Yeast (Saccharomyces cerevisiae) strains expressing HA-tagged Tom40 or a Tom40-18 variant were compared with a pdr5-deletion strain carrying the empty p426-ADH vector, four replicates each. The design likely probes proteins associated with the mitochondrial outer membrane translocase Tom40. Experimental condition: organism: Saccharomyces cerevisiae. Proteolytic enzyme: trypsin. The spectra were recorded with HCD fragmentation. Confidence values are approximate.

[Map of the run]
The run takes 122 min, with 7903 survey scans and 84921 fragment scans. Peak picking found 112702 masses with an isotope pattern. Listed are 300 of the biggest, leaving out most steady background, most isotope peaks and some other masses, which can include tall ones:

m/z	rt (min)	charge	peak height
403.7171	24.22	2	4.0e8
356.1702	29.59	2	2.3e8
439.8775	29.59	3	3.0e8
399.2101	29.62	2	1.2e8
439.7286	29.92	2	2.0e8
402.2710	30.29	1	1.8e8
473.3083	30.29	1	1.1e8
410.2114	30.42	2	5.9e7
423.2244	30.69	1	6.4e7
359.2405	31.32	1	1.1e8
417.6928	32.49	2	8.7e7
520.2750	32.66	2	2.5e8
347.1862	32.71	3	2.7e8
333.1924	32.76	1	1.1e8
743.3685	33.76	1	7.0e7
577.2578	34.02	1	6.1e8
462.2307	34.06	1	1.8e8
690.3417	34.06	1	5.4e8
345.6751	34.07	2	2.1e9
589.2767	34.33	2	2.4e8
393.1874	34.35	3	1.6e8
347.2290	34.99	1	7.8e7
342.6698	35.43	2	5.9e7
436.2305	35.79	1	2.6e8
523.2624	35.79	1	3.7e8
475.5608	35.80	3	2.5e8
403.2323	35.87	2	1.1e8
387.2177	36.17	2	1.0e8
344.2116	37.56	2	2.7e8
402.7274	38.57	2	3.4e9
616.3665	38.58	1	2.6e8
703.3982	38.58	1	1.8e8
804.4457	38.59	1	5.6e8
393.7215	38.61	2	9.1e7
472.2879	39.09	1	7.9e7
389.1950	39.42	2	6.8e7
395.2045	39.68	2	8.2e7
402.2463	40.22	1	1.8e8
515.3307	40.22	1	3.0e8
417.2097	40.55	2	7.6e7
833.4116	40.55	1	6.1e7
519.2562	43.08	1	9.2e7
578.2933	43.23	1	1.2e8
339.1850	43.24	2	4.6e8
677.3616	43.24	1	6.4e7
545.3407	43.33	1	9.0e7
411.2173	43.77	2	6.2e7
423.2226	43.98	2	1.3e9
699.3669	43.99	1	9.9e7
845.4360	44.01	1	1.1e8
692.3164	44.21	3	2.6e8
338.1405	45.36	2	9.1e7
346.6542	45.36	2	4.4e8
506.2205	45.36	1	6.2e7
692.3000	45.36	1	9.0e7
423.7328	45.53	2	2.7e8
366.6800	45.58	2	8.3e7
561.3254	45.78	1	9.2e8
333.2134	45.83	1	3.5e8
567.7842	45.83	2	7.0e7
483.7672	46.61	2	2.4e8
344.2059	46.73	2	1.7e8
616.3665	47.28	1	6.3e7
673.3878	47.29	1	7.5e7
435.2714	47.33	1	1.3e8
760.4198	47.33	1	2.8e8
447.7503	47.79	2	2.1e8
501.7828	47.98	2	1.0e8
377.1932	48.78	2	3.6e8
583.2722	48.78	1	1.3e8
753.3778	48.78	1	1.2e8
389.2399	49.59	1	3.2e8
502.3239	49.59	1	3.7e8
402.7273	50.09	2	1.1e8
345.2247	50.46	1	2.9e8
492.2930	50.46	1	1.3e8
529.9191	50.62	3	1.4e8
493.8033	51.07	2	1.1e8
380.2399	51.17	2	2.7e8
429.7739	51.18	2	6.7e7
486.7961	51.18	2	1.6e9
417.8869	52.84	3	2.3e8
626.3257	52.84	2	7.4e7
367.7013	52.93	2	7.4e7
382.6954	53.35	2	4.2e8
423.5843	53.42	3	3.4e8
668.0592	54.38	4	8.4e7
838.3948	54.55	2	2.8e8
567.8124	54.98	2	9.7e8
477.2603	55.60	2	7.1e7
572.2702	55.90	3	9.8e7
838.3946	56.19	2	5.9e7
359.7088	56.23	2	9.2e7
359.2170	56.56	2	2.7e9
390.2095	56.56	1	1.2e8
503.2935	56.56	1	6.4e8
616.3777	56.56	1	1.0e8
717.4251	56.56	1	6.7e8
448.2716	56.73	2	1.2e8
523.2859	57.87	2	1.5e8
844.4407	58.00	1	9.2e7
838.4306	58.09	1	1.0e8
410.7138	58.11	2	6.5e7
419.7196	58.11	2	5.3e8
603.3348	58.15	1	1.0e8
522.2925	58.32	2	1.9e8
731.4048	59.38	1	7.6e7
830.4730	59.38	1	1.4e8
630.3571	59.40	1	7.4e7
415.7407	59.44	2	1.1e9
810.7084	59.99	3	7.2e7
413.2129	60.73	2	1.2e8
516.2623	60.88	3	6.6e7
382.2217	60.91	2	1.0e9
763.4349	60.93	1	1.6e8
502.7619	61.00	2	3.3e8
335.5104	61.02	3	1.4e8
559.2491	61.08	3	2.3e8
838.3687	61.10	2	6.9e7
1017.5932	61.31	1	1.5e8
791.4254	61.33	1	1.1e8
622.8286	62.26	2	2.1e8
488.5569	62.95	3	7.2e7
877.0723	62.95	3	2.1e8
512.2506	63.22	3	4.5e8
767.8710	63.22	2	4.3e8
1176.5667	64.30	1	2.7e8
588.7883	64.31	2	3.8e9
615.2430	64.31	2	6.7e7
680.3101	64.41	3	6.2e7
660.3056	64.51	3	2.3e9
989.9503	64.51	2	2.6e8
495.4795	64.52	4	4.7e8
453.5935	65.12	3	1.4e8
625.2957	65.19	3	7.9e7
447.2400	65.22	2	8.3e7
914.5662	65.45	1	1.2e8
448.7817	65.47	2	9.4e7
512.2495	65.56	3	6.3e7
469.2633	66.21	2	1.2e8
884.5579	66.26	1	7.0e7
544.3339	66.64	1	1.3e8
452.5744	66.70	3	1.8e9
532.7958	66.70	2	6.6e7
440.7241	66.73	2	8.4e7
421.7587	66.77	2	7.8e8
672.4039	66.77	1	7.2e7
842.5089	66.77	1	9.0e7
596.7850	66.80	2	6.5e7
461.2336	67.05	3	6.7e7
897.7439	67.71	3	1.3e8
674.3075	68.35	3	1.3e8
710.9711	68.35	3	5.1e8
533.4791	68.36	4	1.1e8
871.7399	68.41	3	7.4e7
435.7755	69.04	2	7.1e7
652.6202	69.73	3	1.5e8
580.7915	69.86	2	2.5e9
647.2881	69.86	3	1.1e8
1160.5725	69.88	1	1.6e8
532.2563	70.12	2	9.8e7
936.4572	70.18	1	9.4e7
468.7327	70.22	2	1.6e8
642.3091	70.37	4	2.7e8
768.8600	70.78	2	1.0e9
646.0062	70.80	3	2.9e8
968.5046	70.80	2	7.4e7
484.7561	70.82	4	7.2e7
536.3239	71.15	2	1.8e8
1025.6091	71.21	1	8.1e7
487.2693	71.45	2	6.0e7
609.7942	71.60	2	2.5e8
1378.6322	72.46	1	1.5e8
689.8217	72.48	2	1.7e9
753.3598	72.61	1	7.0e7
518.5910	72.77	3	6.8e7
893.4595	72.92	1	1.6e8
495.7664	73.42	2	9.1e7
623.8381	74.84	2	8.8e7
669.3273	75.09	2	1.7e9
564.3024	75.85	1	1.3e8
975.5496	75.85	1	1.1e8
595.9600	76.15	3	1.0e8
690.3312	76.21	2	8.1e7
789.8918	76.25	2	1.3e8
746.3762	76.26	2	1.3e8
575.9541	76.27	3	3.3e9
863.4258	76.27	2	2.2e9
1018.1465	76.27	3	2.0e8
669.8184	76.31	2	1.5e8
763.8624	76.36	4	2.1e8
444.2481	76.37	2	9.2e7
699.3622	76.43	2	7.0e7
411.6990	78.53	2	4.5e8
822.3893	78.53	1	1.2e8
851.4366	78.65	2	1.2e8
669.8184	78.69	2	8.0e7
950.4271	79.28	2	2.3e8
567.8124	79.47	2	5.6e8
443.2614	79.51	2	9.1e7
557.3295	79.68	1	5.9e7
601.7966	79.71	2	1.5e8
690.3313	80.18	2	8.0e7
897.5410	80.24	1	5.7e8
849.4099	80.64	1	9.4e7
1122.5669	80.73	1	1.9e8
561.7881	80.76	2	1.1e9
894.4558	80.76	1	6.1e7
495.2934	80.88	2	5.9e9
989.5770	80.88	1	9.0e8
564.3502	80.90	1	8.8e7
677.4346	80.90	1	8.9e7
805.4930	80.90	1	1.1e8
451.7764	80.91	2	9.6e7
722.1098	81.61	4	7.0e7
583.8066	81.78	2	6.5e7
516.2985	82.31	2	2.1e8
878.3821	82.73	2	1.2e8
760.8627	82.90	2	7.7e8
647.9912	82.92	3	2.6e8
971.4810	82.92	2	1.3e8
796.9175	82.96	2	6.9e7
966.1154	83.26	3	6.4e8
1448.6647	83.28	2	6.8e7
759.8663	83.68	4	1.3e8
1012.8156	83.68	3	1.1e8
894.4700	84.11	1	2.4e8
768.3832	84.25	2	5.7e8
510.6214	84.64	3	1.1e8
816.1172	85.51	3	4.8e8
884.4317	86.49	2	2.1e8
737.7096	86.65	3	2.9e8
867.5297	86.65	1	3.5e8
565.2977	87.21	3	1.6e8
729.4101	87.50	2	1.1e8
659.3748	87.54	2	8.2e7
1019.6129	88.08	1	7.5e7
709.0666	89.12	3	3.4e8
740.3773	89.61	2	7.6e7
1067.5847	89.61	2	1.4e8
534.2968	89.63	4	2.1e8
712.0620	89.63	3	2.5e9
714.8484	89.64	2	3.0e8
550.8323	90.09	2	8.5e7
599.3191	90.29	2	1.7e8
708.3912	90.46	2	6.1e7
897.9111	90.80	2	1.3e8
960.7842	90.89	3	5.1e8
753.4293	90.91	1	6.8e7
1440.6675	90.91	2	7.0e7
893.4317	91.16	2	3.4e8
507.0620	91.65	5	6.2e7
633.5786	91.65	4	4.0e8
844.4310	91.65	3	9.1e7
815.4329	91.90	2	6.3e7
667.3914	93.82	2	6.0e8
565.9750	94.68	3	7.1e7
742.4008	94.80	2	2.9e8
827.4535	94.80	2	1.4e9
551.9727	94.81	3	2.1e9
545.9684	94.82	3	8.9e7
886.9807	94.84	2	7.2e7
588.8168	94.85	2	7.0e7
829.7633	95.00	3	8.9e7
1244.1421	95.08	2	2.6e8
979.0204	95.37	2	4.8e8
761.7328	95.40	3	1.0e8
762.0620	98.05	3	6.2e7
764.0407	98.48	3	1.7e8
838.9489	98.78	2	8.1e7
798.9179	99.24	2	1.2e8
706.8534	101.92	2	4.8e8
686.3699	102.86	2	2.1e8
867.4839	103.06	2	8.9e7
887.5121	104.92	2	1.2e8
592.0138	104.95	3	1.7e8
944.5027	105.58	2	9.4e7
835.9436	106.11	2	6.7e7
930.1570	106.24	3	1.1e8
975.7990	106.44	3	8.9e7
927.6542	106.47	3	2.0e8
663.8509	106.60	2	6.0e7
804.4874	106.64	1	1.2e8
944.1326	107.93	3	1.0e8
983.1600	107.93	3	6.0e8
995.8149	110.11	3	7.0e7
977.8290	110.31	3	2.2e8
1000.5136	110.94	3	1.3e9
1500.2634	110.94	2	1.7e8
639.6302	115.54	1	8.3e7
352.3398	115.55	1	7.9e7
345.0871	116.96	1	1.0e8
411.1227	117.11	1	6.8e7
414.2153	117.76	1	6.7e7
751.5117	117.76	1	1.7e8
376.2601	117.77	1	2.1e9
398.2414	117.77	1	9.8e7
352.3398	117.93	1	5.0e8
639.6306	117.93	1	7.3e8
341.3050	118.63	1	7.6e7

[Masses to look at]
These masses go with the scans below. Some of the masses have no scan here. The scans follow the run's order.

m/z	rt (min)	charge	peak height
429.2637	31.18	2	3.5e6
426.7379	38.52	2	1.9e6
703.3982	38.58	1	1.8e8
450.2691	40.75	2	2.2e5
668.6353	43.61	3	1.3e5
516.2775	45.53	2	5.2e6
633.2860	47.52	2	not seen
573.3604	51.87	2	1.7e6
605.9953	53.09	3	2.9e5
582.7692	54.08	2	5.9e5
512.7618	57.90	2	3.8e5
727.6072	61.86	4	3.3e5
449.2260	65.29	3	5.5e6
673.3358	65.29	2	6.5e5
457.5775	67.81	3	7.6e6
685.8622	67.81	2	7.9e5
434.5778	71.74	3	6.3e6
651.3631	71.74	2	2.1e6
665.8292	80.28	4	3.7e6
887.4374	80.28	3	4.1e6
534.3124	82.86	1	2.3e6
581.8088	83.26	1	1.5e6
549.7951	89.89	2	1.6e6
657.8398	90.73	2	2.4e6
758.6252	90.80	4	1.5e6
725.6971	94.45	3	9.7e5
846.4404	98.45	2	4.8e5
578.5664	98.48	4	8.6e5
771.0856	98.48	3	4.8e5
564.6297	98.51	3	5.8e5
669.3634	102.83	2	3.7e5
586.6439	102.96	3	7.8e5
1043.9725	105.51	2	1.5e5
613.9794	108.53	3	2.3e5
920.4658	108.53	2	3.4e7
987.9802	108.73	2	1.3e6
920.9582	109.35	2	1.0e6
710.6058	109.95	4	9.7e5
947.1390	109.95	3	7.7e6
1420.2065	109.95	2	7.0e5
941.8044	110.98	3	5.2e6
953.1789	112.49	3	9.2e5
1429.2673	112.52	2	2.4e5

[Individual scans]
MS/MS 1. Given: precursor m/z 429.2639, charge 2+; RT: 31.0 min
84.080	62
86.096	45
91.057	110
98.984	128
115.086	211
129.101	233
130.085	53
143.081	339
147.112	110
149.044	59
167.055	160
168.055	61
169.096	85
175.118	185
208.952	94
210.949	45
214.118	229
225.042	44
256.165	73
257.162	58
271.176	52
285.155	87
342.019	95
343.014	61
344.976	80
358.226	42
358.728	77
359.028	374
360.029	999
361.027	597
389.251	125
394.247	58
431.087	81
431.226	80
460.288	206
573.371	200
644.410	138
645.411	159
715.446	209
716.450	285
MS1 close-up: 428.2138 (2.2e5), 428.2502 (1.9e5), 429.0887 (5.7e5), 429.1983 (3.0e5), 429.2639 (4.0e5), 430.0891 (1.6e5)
Putative peptide: AAAALAGGKK
Estimated probability: 0.99
Next best: n/a
Interpreted peaks:
147.112  y1
389.251  y4
460.288  y5
573.371  y6
644.410  y7
715.446  y8
358.226  y8++
143.081  b2
214.118  b3
285.155  b4
129.101  y1-H2O
130.085  y1-NH3
115.086  a2
257.162  a4
256.165  int. AAL
84.080  immonium K-NH3
86.096  immonium L/I

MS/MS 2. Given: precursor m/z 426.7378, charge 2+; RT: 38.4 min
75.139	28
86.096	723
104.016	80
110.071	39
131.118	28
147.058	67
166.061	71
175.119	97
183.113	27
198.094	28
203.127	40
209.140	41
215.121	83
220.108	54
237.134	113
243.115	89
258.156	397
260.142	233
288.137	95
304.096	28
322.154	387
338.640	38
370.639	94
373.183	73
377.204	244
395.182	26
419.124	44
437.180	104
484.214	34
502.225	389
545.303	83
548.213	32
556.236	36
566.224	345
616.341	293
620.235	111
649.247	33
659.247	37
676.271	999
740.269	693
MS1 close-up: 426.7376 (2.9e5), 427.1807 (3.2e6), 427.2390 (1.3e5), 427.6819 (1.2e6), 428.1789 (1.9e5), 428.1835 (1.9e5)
Putative peptide: VHALQER
Estimated probability: 0.65
Next best: n/a
Interpreted peaks:
175.119  y1
545.303  y4
616.341  y5
377.204  y6++
237.134  b2
209.140  a2
86.096  immonium L/I
110.071  immonium H

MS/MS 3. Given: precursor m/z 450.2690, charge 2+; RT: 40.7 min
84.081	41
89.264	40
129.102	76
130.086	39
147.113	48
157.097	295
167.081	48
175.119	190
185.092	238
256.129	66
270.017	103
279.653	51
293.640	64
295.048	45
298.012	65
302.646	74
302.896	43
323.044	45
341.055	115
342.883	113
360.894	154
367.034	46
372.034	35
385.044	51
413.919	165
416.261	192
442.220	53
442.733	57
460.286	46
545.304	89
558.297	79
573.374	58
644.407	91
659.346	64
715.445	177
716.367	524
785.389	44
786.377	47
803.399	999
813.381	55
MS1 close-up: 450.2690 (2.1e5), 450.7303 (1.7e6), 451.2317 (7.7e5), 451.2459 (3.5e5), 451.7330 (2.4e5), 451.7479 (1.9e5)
Relative to scan 1, the neutral mass is about 42.01 Da heavier. Shared peaks include that scan's y1, y5, y6, y7 and y8. Shifted by that mass: that scan's b2 to 185.092, b3 to 256.129.
Putative peptide: [Acetyl]-AAAALAGGKK
Estimated probability: 0.80
Next best: n/a
Interpreted peaks:
147.113  y1
460.286  y5
573.374  y6
644.407  y7
715.445  y8
185.092  b2
256.129  b3
129.102  y1-H2O
130.086  y1-NH3
167.081  b2-H2O
157.097  a2
84.081  immonium K-NH3

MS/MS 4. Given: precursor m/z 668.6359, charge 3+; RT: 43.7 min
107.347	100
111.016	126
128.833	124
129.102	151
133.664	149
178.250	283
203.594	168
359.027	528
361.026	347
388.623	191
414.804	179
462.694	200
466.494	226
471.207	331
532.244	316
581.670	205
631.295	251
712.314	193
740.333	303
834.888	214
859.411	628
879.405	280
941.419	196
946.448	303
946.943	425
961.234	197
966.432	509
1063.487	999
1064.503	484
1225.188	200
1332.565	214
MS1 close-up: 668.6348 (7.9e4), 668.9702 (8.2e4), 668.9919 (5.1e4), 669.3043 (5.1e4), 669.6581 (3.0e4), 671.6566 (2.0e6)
Putative peptide: HNVSTSNNSPSTDNDSISK
Estimated probability: 0.60
Next best: n/a
Interpreted peaks:
879.405  y8
966.432  y9
1063.487  y10
532.244  y10++
740.333  b7
941.419  b9
471.207  b9++
129.102  y1-H2O
462.694  b9-NH3++

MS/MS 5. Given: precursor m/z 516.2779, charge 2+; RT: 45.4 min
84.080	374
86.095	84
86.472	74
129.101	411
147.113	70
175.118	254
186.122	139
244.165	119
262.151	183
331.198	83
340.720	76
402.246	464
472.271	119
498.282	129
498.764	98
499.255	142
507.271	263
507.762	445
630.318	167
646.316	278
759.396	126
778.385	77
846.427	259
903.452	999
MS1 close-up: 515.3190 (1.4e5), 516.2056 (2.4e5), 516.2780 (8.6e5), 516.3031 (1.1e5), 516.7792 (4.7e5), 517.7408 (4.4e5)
Putative peptide: KGSLEN[Deamidated]NIR
Estimated probability: 0.98
Next best: n/a
Interpreted peaks:
175.118  y1
402.246  y3
646.316  y5
759.396  y6
846.427  y7
903.452  y8
186.122  b2
630.318  b6
507.271  p-H2O++
507.762  p-NH3++
84.080  immonium K-NH3
86.095  immonium L/I

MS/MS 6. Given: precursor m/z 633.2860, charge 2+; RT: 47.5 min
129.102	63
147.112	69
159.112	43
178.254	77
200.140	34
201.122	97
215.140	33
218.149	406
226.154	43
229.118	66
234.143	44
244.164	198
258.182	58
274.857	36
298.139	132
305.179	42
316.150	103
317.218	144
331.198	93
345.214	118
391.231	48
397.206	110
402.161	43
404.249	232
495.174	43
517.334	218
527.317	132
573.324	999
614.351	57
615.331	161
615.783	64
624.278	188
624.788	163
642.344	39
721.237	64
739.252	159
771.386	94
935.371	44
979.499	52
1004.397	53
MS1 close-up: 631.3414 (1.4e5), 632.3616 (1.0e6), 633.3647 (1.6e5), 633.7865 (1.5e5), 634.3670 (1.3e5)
Putative peptide: [Acetyl]-EDAHEDPVSPK
Estimated probability: 0.65
Next best: n/a
Interpreted peaks:
147.112  y1
244.164  y2
331.198  y3
527.317  y5
642.344  y6
771.386  y7
739.252  b6
935.371  b8
129.102  y1-H2O
226.154  y2-H2O
721.237  b6-H2O
1004.397  b9-H2O
624.278  p-H2O++

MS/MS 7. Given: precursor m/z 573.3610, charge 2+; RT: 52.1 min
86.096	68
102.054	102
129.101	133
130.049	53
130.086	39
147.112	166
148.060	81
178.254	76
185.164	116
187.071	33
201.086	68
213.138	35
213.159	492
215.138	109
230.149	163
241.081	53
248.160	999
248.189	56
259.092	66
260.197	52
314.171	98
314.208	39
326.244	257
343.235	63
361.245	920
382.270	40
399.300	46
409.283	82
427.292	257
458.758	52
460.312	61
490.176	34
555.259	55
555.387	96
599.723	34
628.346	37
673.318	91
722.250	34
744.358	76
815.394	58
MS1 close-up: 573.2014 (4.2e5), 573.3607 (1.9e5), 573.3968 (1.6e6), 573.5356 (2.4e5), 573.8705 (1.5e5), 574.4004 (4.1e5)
Putative peptide: TKIITEVITK
Estimated probability: 0.80
Next best: n/a
Interpreted peaks:
147.112  y1
248.160  y2
361.245  y3
460.312  y4
230.149  b2
343.235  b3
129.101  y1-H2O
130.086  y1-NH3
185.164  int. VI-CO
213.159  int. VI
215.138  int. IT
314.208  int. VIT
86.096  immonium L/I
102.054  immonium E

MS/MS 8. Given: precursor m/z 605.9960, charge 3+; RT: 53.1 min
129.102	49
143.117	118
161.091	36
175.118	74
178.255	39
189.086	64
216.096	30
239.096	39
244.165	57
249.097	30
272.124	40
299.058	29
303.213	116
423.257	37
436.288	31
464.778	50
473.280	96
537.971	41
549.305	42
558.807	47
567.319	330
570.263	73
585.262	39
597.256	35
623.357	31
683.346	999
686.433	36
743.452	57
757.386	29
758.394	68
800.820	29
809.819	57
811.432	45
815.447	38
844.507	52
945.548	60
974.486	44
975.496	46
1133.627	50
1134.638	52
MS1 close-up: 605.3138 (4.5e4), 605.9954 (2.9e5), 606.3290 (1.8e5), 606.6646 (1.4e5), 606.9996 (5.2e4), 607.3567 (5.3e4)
Putative peptide: unassigned

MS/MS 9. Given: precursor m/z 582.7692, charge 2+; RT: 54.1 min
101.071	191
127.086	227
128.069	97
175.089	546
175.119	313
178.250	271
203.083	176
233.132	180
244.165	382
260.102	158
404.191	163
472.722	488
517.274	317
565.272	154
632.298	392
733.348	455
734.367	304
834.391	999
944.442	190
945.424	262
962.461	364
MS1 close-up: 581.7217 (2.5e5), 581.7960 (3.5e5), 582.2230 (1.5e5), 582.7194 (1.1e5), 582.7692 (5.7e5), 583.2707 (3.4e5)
Putative peptide: AMQTTDLNDR
Estimated probability: 0.99
Next best: n/a
Interpreted peaks:
175.119  y1
404.191  y3
517.274  y4
632.298  y5
733.348  y6
834.391  y7
962.461  y8
203.083  b2
944.442  y8-H2O
945.424  y8-NH3
472.722  y8-H2O++
175.089  a2
101.071  immonium Q

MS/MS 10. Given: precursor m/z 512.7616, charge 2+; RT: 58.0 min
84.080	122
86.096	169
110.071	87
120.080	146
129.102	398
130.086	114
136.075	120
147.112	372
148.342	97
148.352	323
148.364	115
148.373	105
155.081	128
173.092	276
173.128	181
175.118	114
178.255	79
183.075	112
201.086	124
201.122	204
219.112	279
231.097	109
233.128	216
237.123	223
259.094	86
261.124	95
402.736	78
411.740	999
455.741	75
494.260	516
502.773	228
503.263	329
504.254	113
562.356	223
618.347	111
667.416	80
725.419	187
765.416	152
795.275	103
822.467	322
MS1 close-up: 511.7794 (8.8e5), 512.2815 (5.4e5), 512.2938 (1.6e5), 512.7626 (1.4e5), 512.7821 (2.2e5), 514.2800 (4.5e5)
Putative peptide: unknown

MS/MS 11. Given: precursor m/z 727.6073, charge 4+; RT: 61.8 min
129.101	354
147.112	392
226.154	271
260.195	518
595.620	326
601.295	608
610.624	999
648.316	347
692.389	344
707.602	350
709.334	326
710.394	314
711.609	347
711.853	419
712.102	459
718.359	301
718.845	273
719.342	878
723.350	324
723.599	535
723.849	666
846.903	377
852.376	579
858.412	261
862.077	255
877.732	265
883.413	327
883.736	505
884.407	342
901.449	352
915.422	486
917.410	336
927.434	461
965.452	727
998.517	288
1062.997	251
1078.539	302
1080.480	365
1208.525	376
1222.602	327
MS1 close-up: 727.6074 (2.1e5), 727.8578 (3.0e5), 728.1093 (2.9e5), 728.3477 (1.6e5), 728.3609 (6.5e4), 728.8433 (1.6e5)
Putative peptide: KPTNTLQGTNHAYHEHILNTDM[Oxidation]DLK
Estimated probability: 0.90
Next best: n/a
Interpreted peaks:
147.112  y1
260.195  y2
852.376  y7
965.452  y8
1078.539  y9
858.412  y14++
1062.997  y18++
226.154  b2
846.903  b15++
915.422  b16++
610.624  b16+++
648.316  b17+++
883.413  b23+++
129.101  y1-H2O
723.350  p-NH3++++
723.599  p-NH3++++ isotope
723.849  p-NH3++++ 2nd isotope

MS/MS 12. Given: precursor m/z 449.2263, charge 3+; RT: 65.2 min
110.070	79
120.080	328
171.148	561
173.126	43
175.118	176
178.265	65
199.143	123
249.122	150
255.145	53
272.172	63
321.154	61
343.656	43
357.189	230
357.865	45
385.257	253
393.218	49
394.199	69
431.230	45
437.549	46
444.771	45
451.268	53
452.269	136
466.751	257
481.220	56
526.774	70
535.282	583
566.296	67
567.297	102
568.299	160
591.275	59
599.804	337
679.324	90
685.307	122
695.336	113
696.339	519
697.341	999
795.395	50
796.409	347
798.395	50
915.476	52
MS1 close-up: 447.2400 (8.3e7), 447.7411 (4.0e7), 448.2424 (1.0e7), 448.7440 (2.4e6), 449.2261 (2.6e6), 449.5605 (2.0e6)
Putative peptide: FEHFREDLPR
Estimated probability: 0.99
Next best: n/a
Interpreted peaks:
175.118  y1
272.172  y2
385.257  y3
393.218  y6++
466.751  y7++
535.282  y8++
357.189  y8+++
599.804  y9++
255.145  y2-NH3
915.476  y7-NH3
526.774  y8-NH3++
249.122  a2
110.070  immonium H
120.080  immonium F

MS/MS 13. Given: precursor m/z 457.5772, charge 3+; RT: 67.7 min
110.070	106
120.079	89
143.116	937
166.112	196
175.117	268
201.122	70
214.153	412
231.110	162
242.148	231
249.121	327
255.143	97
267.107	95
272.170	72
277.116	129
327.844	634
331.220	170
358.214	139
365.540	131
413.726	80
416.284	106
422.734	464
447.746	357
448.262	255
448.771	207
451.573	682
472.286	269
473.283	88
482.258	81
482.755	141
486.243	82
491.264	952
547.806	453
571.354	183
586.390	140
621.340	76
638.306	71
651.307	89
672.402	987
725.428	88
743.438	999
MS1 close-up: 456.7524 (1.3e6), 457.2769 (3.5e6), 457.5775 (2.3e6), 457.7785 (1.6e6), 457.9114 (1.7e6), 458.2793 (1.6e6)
Putative peptide: EFIHEVIGDRR
Estimated probability: 0.99
Next best: n/a
Interpreted peaks:
175.117  y1
331.220  y2
166.112  y2++
358.214  y6++
422.734  y7++
491.264  y8++
327.844  y8+++
547.806  y9++
365.540  y9+++
621.340  y10++
277.116  b2
486.243  y4-NH3
413.726  y7-H2O++
482.258  y8-H2O++
482.755  y8-NH3++
249.121  a2
451.573  p-H2O+++
267.107  int. HE
110.070  immonium H
120.079  immonium F

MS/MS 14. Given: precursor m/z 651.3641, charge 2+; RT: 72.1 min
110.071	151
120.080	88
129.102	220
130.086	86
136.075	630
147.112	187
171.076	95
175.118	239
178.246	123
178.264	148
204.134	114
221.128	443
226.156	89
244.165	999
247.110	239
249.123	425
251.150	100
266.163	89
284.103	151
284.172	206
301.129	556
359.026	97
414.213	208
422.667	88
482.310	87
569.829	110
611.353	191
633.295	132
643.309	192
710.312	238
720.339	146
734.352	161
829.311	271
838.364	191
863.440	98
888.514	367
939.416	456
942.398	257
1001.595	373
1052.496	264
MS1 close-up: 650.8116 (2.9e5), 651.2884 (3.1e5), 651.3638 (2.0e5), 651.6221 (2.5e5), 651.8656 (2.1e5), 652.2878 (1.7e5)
Putative peptide: YHIGTAVLTAAGK
Estimated probability: 0.99
Next best: n/a
Interpreted peaks:
147.112  y1
204.134  y2
888.514  y10
1001.595  y11
569.829  y12++
301.129  b2
414.213  b3
643.309  b6
129.102  y1-H2O
130.086  y1-NH3
110.071  immonium H
136.075  immonium Y

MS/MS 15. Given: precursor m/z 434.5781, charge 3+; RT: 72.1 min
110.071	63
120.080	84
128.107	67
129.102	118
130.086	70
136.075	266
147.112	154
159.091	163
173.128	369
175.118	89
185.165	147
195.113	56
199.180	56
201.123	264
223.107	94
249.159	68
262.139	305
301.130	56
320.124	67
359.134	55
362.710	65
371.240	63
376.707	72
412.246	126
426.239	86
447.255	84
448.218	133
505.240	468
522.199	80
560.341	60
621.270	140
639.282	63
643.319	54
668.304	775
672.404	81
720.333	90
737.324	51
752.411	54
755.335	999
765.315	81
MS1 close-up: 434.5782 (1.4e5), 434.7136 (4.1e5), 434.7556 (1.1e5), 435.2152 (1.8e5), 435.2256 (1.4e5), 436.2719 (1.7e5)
Same neutral mass as scan 14, at another charge and at about the same time. Recurring here: that scan's b2, b6 and y1.
Putative peptide: YHIGTAVLTAAGK
Estimated probability: 0.90
Next best: n/a
Interpreted peaks:
147.112  y1
447.255  y5
560.341  y6
301.130  b2
643.319  b6
129.102  y1-H2O
130.086  y1-NH3
110.071  immonium H
136.075  immonium Y

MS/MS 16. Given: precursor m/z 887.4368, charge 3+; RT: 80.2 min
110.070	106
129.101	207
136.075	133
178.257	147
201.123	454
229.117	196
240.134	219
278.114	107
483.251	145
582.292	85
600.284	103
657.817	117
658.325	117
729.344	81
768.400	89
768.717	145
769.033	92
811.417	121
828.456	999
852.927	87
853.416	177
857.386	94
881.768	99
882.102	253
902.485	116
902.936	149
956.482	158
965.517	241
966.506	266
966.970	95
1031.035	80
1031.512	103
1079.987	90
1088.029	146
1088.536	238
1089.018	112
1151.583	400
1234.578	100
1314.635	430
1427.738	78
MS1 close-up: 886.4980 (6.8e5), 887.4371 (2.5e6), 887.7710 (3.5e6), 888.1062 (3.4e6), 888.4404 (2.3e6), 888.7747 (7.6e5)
Putative peptide: DIEKNEQVYNIYGEHPNSELLR
Estimated probability: 0.90
Next best: n/a
Interpreted peaks:
828.456  y7
965.517  y8
1151.583  y10
1314.635  y11
657.817  y11++
1427.738  y12
852.927  y14++
1088.029  y18++
229.117  b2
729.344  b6
857.386  b7
956.482  b8
811.417  y7-NH3
582.292  b5-H2O
1234.578  b21-H2O++
201.123  a2
881.768  p-NH3+++
278.114  int. YN
110.070  immonium H
136.075  immonium Y
882.102  p-NH3+++ isotope
1088.536  y18++ isotope

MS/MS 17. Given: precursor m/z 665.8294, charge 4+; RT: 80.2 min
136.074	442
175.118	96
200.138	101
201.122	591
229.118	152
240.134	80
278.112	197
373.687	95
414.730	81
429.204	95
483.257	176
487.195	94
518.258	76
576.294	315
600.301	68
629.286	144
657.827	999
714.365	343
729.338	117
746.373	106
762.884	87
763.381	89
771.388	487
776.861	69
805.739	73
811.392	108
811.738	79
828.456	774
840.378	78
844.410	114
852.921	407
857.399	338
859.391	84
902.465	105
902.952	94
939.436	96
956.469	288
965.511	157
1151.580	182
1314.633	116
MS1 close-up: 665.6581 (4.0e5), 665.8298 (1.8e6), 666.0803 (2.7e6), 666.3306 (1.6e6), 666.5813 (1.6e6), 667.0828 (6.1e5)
The same neutral mass as scan 16, in a different charge state and at about the same time. Recurring here: scan 16's b7, b8, y7, y8, y10, y11, y11++ and y14++.
Putative peptide: DIEKNEQVYNIYGEHPNSELLR
Estimated probability: 0.99
Next best: n/a
Interpreted peaks:
175.118  y1
828.456  y7
414.730  y7++
965.511  y8
483.257  y8++
1151.580  y10
576.294  y10++
1314.633  y11
657.827  y11++
714.365  y12++
771.388  y13++
852.921  y14++
902.465  y15++
811.392  y20+++
229.118  b2
600.301  b5
729.338  b6
857.399  b7
429.204  b7++
956.469  b8
762.884  y13-NH3++
844.410  y14-NH3++
840.378  b7-NH3
939.436  b8-NH3
746.373  b12-H2O++
201.122  a2
278.112  int. YN
487.195  int. YGEH
136.074  immonium Y
763.381  y13-NH3++ isotope

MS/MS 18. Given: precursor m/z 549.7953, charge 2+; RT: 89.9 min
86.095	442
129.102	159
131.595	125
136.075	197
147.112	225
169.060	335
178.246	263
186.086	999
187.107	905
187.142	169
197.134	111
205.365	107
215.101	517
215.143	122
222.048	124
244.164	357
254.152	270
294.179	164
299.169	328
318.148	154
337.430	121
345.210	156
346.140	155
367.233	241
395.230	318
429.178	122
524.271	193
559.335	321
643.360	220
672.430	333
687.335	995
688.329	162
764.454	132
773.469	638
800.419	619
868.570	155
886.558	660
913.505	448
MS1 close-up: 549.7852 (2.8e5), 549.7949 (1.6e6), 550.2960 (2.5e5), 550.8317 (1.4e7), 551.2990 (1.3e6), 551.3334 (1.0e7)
Putative peptide: ANLLYETFK
Estimated probability: 0.99
Next best: n/a
Interpreted peaks:
147.112  y1
294.179  y2
395.230  y3
524.271  y4
687.335  y5
800.419  y6
913.505  y7
186.086  b2
299.169  b3
129.102  y1-H2O
169.060  b2-NH3
86.095  immonium L/I
136.075  immonium Y

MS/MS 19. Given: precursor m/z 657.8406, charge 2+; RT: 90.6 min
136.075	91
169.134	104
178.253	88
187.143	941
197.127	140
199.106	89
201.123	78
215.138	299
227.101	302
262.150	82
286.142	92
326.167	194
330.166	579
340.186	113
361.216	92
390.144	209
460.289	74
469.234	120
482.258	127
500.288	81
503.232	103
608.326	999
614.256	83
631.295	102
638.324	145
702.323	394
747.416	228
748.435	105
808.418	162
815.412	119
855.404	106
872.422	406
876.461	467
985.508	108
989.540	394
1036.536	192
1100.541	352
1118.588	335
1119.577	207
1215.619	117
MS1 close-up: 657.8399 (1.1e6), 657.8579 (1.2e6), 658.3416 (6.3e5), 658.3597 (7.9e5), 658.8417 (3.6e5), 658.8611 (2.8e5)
Putative peptide: TIDLGIAQLSM[Oxidation]H
Estimated probability: 0.99
Next best: n/a
Interpreted peaks:
390.144  y3
503.232  y4
631.295  y5
702.323  y6
815.412  y7
872.422  y8
985.508  y9
1100.541  y10
215.138  b2
330.166  b3
614.256  y5-NH3
638.324  y6-CH4SO
855.404  y8-NH3
1036.536  y10-CH4SO
197.127  b2-H2O
482.258  b5-H2O
187.143  a2
201.123  int. LS
286.142  int. DLG

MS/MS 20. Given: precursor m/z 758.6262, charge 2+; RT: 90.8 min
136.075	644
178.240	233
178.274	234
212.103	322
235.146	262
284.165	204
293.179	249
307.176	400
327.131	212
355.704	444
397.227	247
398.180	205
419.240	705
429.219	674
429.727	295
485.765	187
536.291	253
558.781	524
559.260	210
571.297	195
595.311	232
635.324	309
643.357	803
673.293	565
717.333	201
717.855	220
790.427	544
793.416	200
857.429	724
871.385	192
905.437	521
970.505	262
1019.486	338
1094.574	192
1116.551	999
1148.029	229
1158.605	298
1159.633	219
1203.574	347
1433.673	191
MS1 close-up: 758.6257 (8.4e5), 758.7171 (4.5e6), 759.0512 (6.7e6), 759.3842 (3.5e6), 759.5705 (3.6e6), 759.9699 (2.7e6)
Putative peptide: no reliable match

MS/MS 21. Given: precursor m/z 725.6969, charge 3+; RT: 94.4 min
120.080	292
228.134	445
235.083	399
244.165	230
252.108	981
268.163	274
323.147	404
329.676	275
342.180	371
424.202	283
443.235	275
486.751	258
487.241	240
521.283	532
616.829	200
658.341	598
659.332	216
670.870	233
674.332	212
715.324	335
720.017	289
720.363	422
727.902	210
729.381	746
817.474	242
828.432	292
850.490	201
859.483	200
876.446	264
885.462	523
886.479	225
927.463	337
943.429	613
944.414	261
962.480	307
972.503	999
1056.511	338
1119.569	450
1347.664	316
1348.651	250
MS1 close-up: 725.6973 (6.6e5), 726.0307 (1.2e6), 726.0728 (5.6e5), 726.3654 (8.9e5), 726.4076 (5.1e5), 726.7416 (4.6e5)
Putative peptide: NHATYQLDLFSGVAHGFAAR
Estimated probability: 0.99
Next best: n/a
Interpreted peaks:
521.283  y5
658.341  y6
329.676  y6++
729.381  y7
828.432  y8
885.462  y9
443.235  y9++
972.503  y10
486.751  y10++
1119.569  y11
616.829  y12++
1347.664  y13
876.446  y16++
962.480  y18++
252.108  b2
323.147  b3
424.202  b4
715.324  b6
943.429  b8
1056.511  b9
674.332  b12++
235.083  b2-NH3
720.017  p-NH3+++
228.134  int. GVA
120.080  immonium F

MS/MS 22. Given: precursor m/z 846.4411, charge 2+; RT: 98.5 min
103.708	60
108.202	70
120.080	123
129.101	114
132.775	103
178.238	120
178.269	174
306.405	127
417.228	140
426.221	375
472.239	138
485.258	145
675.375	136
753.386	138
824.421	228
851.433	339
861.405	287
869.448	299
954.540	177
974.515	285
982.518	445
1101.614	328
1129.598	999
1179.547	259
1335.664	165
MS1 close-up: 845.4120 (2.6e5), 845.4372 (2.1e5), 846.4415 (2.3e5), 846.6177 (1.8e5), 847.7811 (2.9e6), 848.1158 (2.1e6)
Putative peptide: DKIDFVIWTGDNIR
Estimated probability: 0.90
Next best: n/a
Interpreted peaks:
861.405  y7
974.515  y8
1335.664  y11
472.239  b4
120.080  immonium F

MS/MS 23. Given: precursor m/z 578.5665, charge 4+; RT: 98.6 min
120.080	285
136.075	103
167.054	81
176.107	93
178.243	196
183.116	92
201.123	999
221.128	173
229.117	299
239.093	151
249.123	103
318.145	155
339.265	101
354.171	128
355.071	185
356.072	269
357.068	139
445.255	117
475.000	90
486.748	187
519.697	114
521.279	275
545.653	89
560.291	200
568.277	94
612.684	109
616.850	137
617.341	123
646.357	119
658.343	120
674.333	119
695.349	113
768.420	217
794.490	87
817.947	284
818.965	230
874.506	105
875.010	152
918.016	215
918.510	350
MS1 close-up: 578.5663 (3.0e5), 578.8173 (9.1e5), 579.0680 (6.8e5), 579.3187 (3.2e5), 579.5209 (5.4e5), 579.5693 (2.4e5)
Putative peptide: DLFTSIVDDKHFVNHGILIK
Estimated probability: 0.90
Next best: n/a
Interpreted peaks:
794.490  y7
768.420  y13++
817.947  y14++
874.506  y15++
918.016  y16++
229.117  b2
201.123  a2
120.080  immonium F
875.010  y15++ isotope
918.510  y16++ isotope

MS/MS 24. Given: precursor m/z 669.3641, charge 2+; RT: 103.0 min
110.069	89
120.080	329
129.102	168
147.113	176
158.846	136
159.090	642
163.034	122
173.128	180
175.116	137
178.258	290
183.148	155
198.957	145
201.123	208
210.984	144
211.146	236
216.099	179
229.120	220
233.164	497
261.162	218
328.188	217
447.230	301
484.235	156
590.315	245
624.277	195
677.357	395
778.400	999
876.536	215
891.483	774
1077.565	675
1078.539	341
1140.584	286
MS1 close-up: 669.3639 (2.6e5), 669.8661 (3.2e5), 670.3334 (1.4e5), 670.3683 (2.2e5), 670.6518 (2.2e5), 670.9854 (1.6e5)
Putative peptide: FLWLTSTINSR
Estimated probability: 0.99
Next best: n/a
Interpreted peaks:
175.116  y1
590.315  y5
677.357  y6
778.400  y7
891.483  y8
1077.565  y9
261.162  b2
447.230  b3
233.164  a2
120.080  immonium F
159.090  immonium W

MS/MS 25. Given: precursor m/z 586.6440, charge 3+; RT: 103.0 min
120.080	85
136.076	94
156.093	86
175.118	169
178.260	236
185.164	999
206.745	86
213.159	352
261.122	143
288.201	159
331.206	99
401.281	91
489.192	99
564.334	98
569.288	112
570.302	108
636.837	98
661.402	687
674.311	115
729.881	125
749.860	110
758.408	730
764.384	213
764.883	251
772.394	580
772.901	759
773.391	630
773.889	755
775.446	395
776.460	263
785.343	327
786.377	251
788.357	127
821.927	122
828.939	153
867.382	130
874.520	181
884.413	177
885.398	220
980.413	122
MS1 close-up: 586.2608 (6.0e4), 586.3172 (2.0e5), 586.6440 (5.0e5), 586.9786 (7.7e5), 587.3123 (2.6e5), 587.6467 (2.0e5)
Putative peptide: VLSGEFQVVNPYLLR plus an aluminium ion in place of three protons (+23.958 Da), site not determined
Estimated probability: 0.90
Next best: n/a
Interpreted peaks:
175.118  y1
288.201  y2
401.281  y3
661.402  y5
331.206  y5++
775.446  y6
874.520  y7
729.881  y12++
773.391  y13++
213.159  b2
785.343  b7
884.413  b8
758.408  y6-NH3
764.384  y13-H2O++
764.883  y13-NH3++
867.382  b8-NH3
185.164  a2
261.122  int. PY
120.080  immonium F
136.076  immonium Y
773.889  y13++ isotope

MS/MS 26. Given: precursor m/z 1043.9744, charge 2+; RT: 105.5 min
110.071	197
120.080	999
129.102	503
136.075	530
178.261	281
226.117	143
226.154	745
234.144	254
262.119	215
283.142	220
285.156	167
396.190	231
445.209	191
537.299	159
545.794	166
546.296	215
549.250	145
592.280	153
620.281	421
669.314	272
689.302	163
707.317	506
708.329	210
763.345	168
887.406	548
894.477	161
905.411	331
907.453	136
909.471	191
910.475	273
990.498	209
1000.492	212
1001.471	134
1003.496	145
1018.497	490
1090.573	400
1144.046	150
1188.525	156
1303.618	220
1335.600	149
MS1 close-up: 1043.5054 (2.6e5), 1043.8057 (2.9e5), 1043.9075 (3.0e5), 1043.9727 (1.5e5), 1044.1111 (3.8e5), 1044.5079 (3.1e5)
Putative peptide: no peptide assigned

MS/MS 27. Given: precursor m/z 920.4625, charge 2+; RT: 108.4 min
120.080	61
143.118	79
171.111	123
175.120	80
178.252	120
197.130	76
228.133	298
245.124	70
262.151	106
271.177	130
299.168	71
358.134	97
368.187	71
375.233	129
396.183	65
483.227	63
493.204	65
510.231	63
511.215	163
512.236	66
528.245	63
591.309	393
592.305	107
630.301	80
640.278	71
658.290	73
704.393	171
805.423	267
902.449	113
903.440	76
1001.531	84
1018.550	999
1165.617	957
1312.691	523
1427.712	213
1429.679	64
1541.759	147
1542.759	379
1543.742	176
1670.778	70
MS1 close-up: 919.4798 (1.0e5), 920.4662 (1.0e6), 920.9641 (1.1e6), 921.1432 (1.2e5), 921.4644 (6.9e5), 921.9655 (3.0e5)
Putative peptide: GLGANDFFVNTISELSR
Estimated probability: 0.99
Next best: n/a
Interpreted peaks:
175.120  y1
262.151  y2
375.233  y3
591.309  y5
704.393  y6
1018.550  y9
1165.617  y10
1312.691  y11
1427.712  y12
1541.759  y13
171.111  b2
228.133  b3
299.168  b4
528.245  b6
245.124  y2-NH3
902.449  y8-NH3
1001.531  y9-NH3
396.183  b5-NH3
510.231  b6-H2O
511.215  b6-NH3
658.290  b7-NH3
903.440  b9-H2O
143.118  a2
271.177  a4
358.134  int. GAND
120.080  immonium F

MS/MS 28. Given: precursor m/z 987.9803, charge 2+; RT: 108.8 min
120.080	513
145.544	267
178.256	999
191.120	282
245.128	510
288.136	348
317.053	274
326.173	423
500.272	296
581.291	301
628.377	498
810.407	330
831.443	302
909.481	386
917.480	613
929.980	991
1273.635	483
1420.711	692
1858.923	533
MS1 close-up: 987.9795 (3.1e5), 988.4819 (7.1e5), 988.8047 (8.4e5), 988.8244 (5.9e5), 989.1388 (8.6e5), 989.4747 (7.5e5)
Putative peptide: none found

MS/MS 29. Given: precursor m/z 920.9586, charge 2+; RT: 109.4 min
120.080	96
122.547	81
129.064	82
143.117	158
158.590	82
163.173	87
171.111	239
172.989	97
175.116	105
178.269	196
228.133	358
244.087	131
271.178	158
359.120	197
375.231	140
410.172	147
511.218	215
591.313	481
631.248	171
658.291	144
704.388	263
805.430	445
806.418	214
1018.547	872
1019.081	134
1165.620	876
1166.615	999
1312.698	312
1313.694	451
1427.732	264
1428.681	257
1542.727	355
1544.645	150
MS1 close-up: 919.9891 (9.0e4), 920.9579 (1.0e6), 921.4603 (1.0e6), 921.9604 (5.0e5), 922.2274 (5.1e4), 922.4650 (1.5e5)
Putative peptide: GLGAN[Deamidated]DFFVNTISELSR
Estimated probability: 0.30
Next best: n/a
Interpreted peaks:
175.116  y1
375.231  y3
591.313  y5
704.388  y6
805.430  y7
1018.547  y9
1165.620  y10
1312.698  y11
1427.732  y12
1542.727  y13
171.111  b2
228.133  b3
511.218  b6-H2O
658.291  b7-H2O
143.117  a2
129.064  int. GA
359.120  int. GAN[Deamidated]D
120.080  immonium F
1166.615  y10 isotope
1313.694  y11 isotope

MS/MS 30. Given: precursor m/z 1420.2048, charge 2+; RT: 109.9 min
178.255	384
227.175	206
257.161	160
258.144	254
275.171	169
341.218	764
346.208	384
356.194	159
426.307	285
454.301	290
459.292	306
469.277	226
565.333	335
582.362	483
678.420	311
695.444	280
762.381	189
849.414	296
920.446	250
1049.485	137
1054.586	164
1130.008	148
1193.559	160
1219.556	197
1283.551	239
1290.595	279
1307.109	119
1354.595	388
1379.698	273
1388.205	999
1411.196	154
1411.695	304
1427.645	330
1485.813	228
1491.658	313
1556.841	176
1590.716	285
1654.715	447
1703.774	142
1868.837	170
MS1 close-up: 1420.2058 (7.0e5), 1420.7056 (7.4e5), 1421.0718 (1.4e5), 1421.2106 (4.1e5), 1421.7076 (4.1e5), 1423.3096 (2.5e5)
Putative peptide: LLNIQIFETIYHASM[+15.9949]EASC[+71.0371]ELAQK
Estimated probability: 0.90
Next best: n/a
Interpreted peaks:
275.171  y2
346.208  y3
459.292  y4
762.381  y6
849.414  y7
920.446  y8
1049.485  y9
1283.551  y11
1354.595  y12
1491.658  y13
1654.715  y14
1868.837  y16
1193.559  y20++
1307.109  y22++
227.175  b2
341.218  b3
454.301  b4
582.362  b5
695.444  b6
1485.813  b12
1556.841  b13
257.161  y2-H2O
258.144  y2-NH3
1219.556  y11-CH4SO
1290.595  y12-CH4SO
1590.716  y14-CH4SO
565.333  b5-NH3
678.420  b6-NH3
1054.586  b9-H2O
426.307  a4
1388.205  p-CH4SO++
1411.196  p-H2O++
1411.695  p-NH3++
356.194  int. NIQ
469.277  int. LNIQ

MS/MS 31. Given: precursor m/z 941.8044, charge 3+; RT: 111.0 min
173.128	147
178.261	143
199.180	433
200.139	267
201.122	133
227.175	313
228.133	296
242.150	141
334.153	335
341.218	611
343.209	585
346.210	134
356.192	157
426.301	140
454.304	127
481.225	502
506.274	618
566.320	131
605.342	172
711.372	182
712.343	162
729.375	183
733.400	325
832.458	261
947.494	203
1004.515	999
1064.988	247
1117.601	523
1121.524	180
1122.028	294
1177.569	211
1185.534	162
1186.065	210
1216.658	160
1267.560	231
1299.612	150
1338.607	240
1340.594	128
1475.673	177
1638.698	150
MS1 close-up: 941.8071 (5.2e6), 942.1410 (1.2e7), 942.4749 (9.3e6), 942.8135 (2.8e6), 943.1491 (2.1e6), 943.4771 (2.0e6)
Relative to scan 30, this peptide measures about 16.00 Da lighter. Shared peaks include that scan's b2, b3, b4 and y3. Moved by the same mass: scan 30's y11 to 1267.560, y12 to 1338.607, y13 to 1475.673, y14 to 1638.698.
Putative peptide: LLNIQIFETIYHASMEASC[+71.0371]ELAQK
Estimated probability: 0.90
Next best: n/a
Interpreted peaks:
346.210  y3
1267.560  y11
1338.607  y12
1475.673  y13
1638.698  y14
1064.988  y18++
1121.524  y19++
227.175  b2
341.218  b3
454.304  b4
199.180  a2
356.192  int. NIQ
1122.028  y19++ isotope

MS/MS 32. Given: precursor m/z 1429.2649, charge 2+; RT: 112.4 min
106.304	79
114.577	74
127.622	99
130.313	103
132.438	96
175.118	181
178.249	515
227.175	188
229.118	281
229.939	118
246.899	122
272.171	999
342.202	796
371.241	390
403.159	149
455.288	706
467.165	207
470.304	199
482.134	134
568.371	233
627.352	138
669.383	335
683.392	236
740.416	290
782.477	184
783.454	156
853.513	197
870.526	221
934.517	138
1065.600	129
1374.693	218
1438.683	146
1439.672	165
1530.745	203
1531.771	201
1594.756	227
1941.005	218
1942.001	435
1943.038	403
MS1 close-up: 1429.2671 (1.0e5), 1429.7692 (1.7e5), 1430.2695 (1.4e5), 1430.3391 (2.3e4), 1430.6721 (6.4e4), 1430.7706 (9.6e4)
Putative peptide: DLLLLDVAPLSLGVGM[Oxidation]QGDM[Oxidation]FGIVVPR
Estimated probability: 0.99
Next best: n/a
Interpreted peaks:
175.118  y1
272.171  y2
371.241  y3
470.304  y4
934.517  y8
1438.683  y13
1594.756  y15
229.118  b2
342.202  b3
455.288  b4
568.371  b5
683.392  b6
782.477  b7
853.513  b8
227.175  int. LL

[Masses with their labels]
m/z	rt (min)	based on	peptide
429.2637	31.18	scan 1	AAAALAGGKK
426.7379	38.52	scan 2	VHALQER (uncertain)
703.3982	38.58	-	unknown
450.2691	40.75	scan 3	[Acetyl]-AAAALAGGKK (uncertain)
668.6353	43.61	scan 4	HNVSTSNNSPSTDNDSISK (uncertain)
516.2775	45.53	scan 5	KGSLEN[Deamidated]NIR
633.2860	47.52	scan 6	[Acetyl]-EDAHEDPVSPK (uncertain)
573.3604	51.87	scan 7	TKIITEVITK (uncertain)
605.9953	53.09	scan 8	unknown
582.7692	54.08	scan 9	AMQTTDLNDR
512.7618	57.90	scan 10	unknown
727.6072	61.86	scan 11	KPTNTLQGTNHAYHEHILNTDM[Oxidation]DLK
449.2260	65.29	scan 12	FEHFREDLPR
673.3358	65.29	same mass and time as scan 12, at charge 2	FEHFREDLPR
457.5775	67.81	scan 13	EFIHEVIGDRR
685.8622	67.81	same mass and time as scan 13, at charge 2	EFIHEVIGDRR
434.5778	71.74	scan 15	YHIGTAVLTAAGK
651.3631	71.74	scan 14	YHIGTAVLTAAGK
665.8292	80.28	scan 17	DIEKNEQVYNIYGEHPNSELLR
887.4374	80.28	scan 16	DIEKNEQVYNIYGEHPNSELLR
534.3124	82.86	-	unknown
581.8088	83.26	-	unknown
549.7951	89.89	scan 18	ANLLYETFK
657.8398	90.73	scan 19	TIDLGIAQLSM[Oxidation]H
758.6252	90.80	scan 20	unknown
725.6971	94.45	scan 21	NHATYQLDLFSGVAHGFAAR
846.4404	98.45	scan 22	DKIDFVIWTGDNIR
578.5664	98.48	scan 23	DLFTSIVDDKHFVNHGILIK
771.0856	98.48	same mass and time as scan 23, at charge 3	DLFTSIVDDKHFVNHGILIK
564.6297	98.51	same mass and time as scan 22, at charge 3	DKIDFVIWTGDNIR
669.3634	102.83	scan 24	FLWLTSTINSR
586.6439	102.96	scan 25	VLSGEFQVVNPYLLR, carrying an aluminium ion in place of three protons (+23.958 Da) at an undetermined site
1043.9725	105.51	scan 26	unknown
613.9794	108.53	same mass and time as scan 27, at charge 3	GLGANDFFVNTISELSR
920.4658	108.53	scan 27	GLGANDFFVNTISELSR
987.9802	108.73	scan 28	unknown
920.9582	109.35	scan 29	GLGAN[Deamidated]DFFVNTISELSR (only a guess)
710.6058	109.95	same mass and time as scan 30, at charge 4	LLNIQIFETIYHASM[+15.9949]EASC[+71.0371]ELAQK
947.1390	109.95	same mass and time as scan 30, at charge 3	LLNIQIFETIYHASM[+15.9949]EASC[+71.0371]ELAQK
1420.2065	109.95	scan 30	LLNIQIFETIYHASM[+15.9949]EASC[+71.0371]ELAQK
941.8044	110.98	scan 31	LLNIQIFETIYHASMEASC[+71.0371]ELAQK
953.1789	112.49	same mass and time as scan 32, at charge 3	DLLLLDVAPLSLGVGM[Oxidation]QGDM[Oxidation]FGIVVPR
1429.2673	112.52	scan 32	DLLLLDVAPLSLGVGM[Oxidation]QGDM[Oxidation]FGIVVPR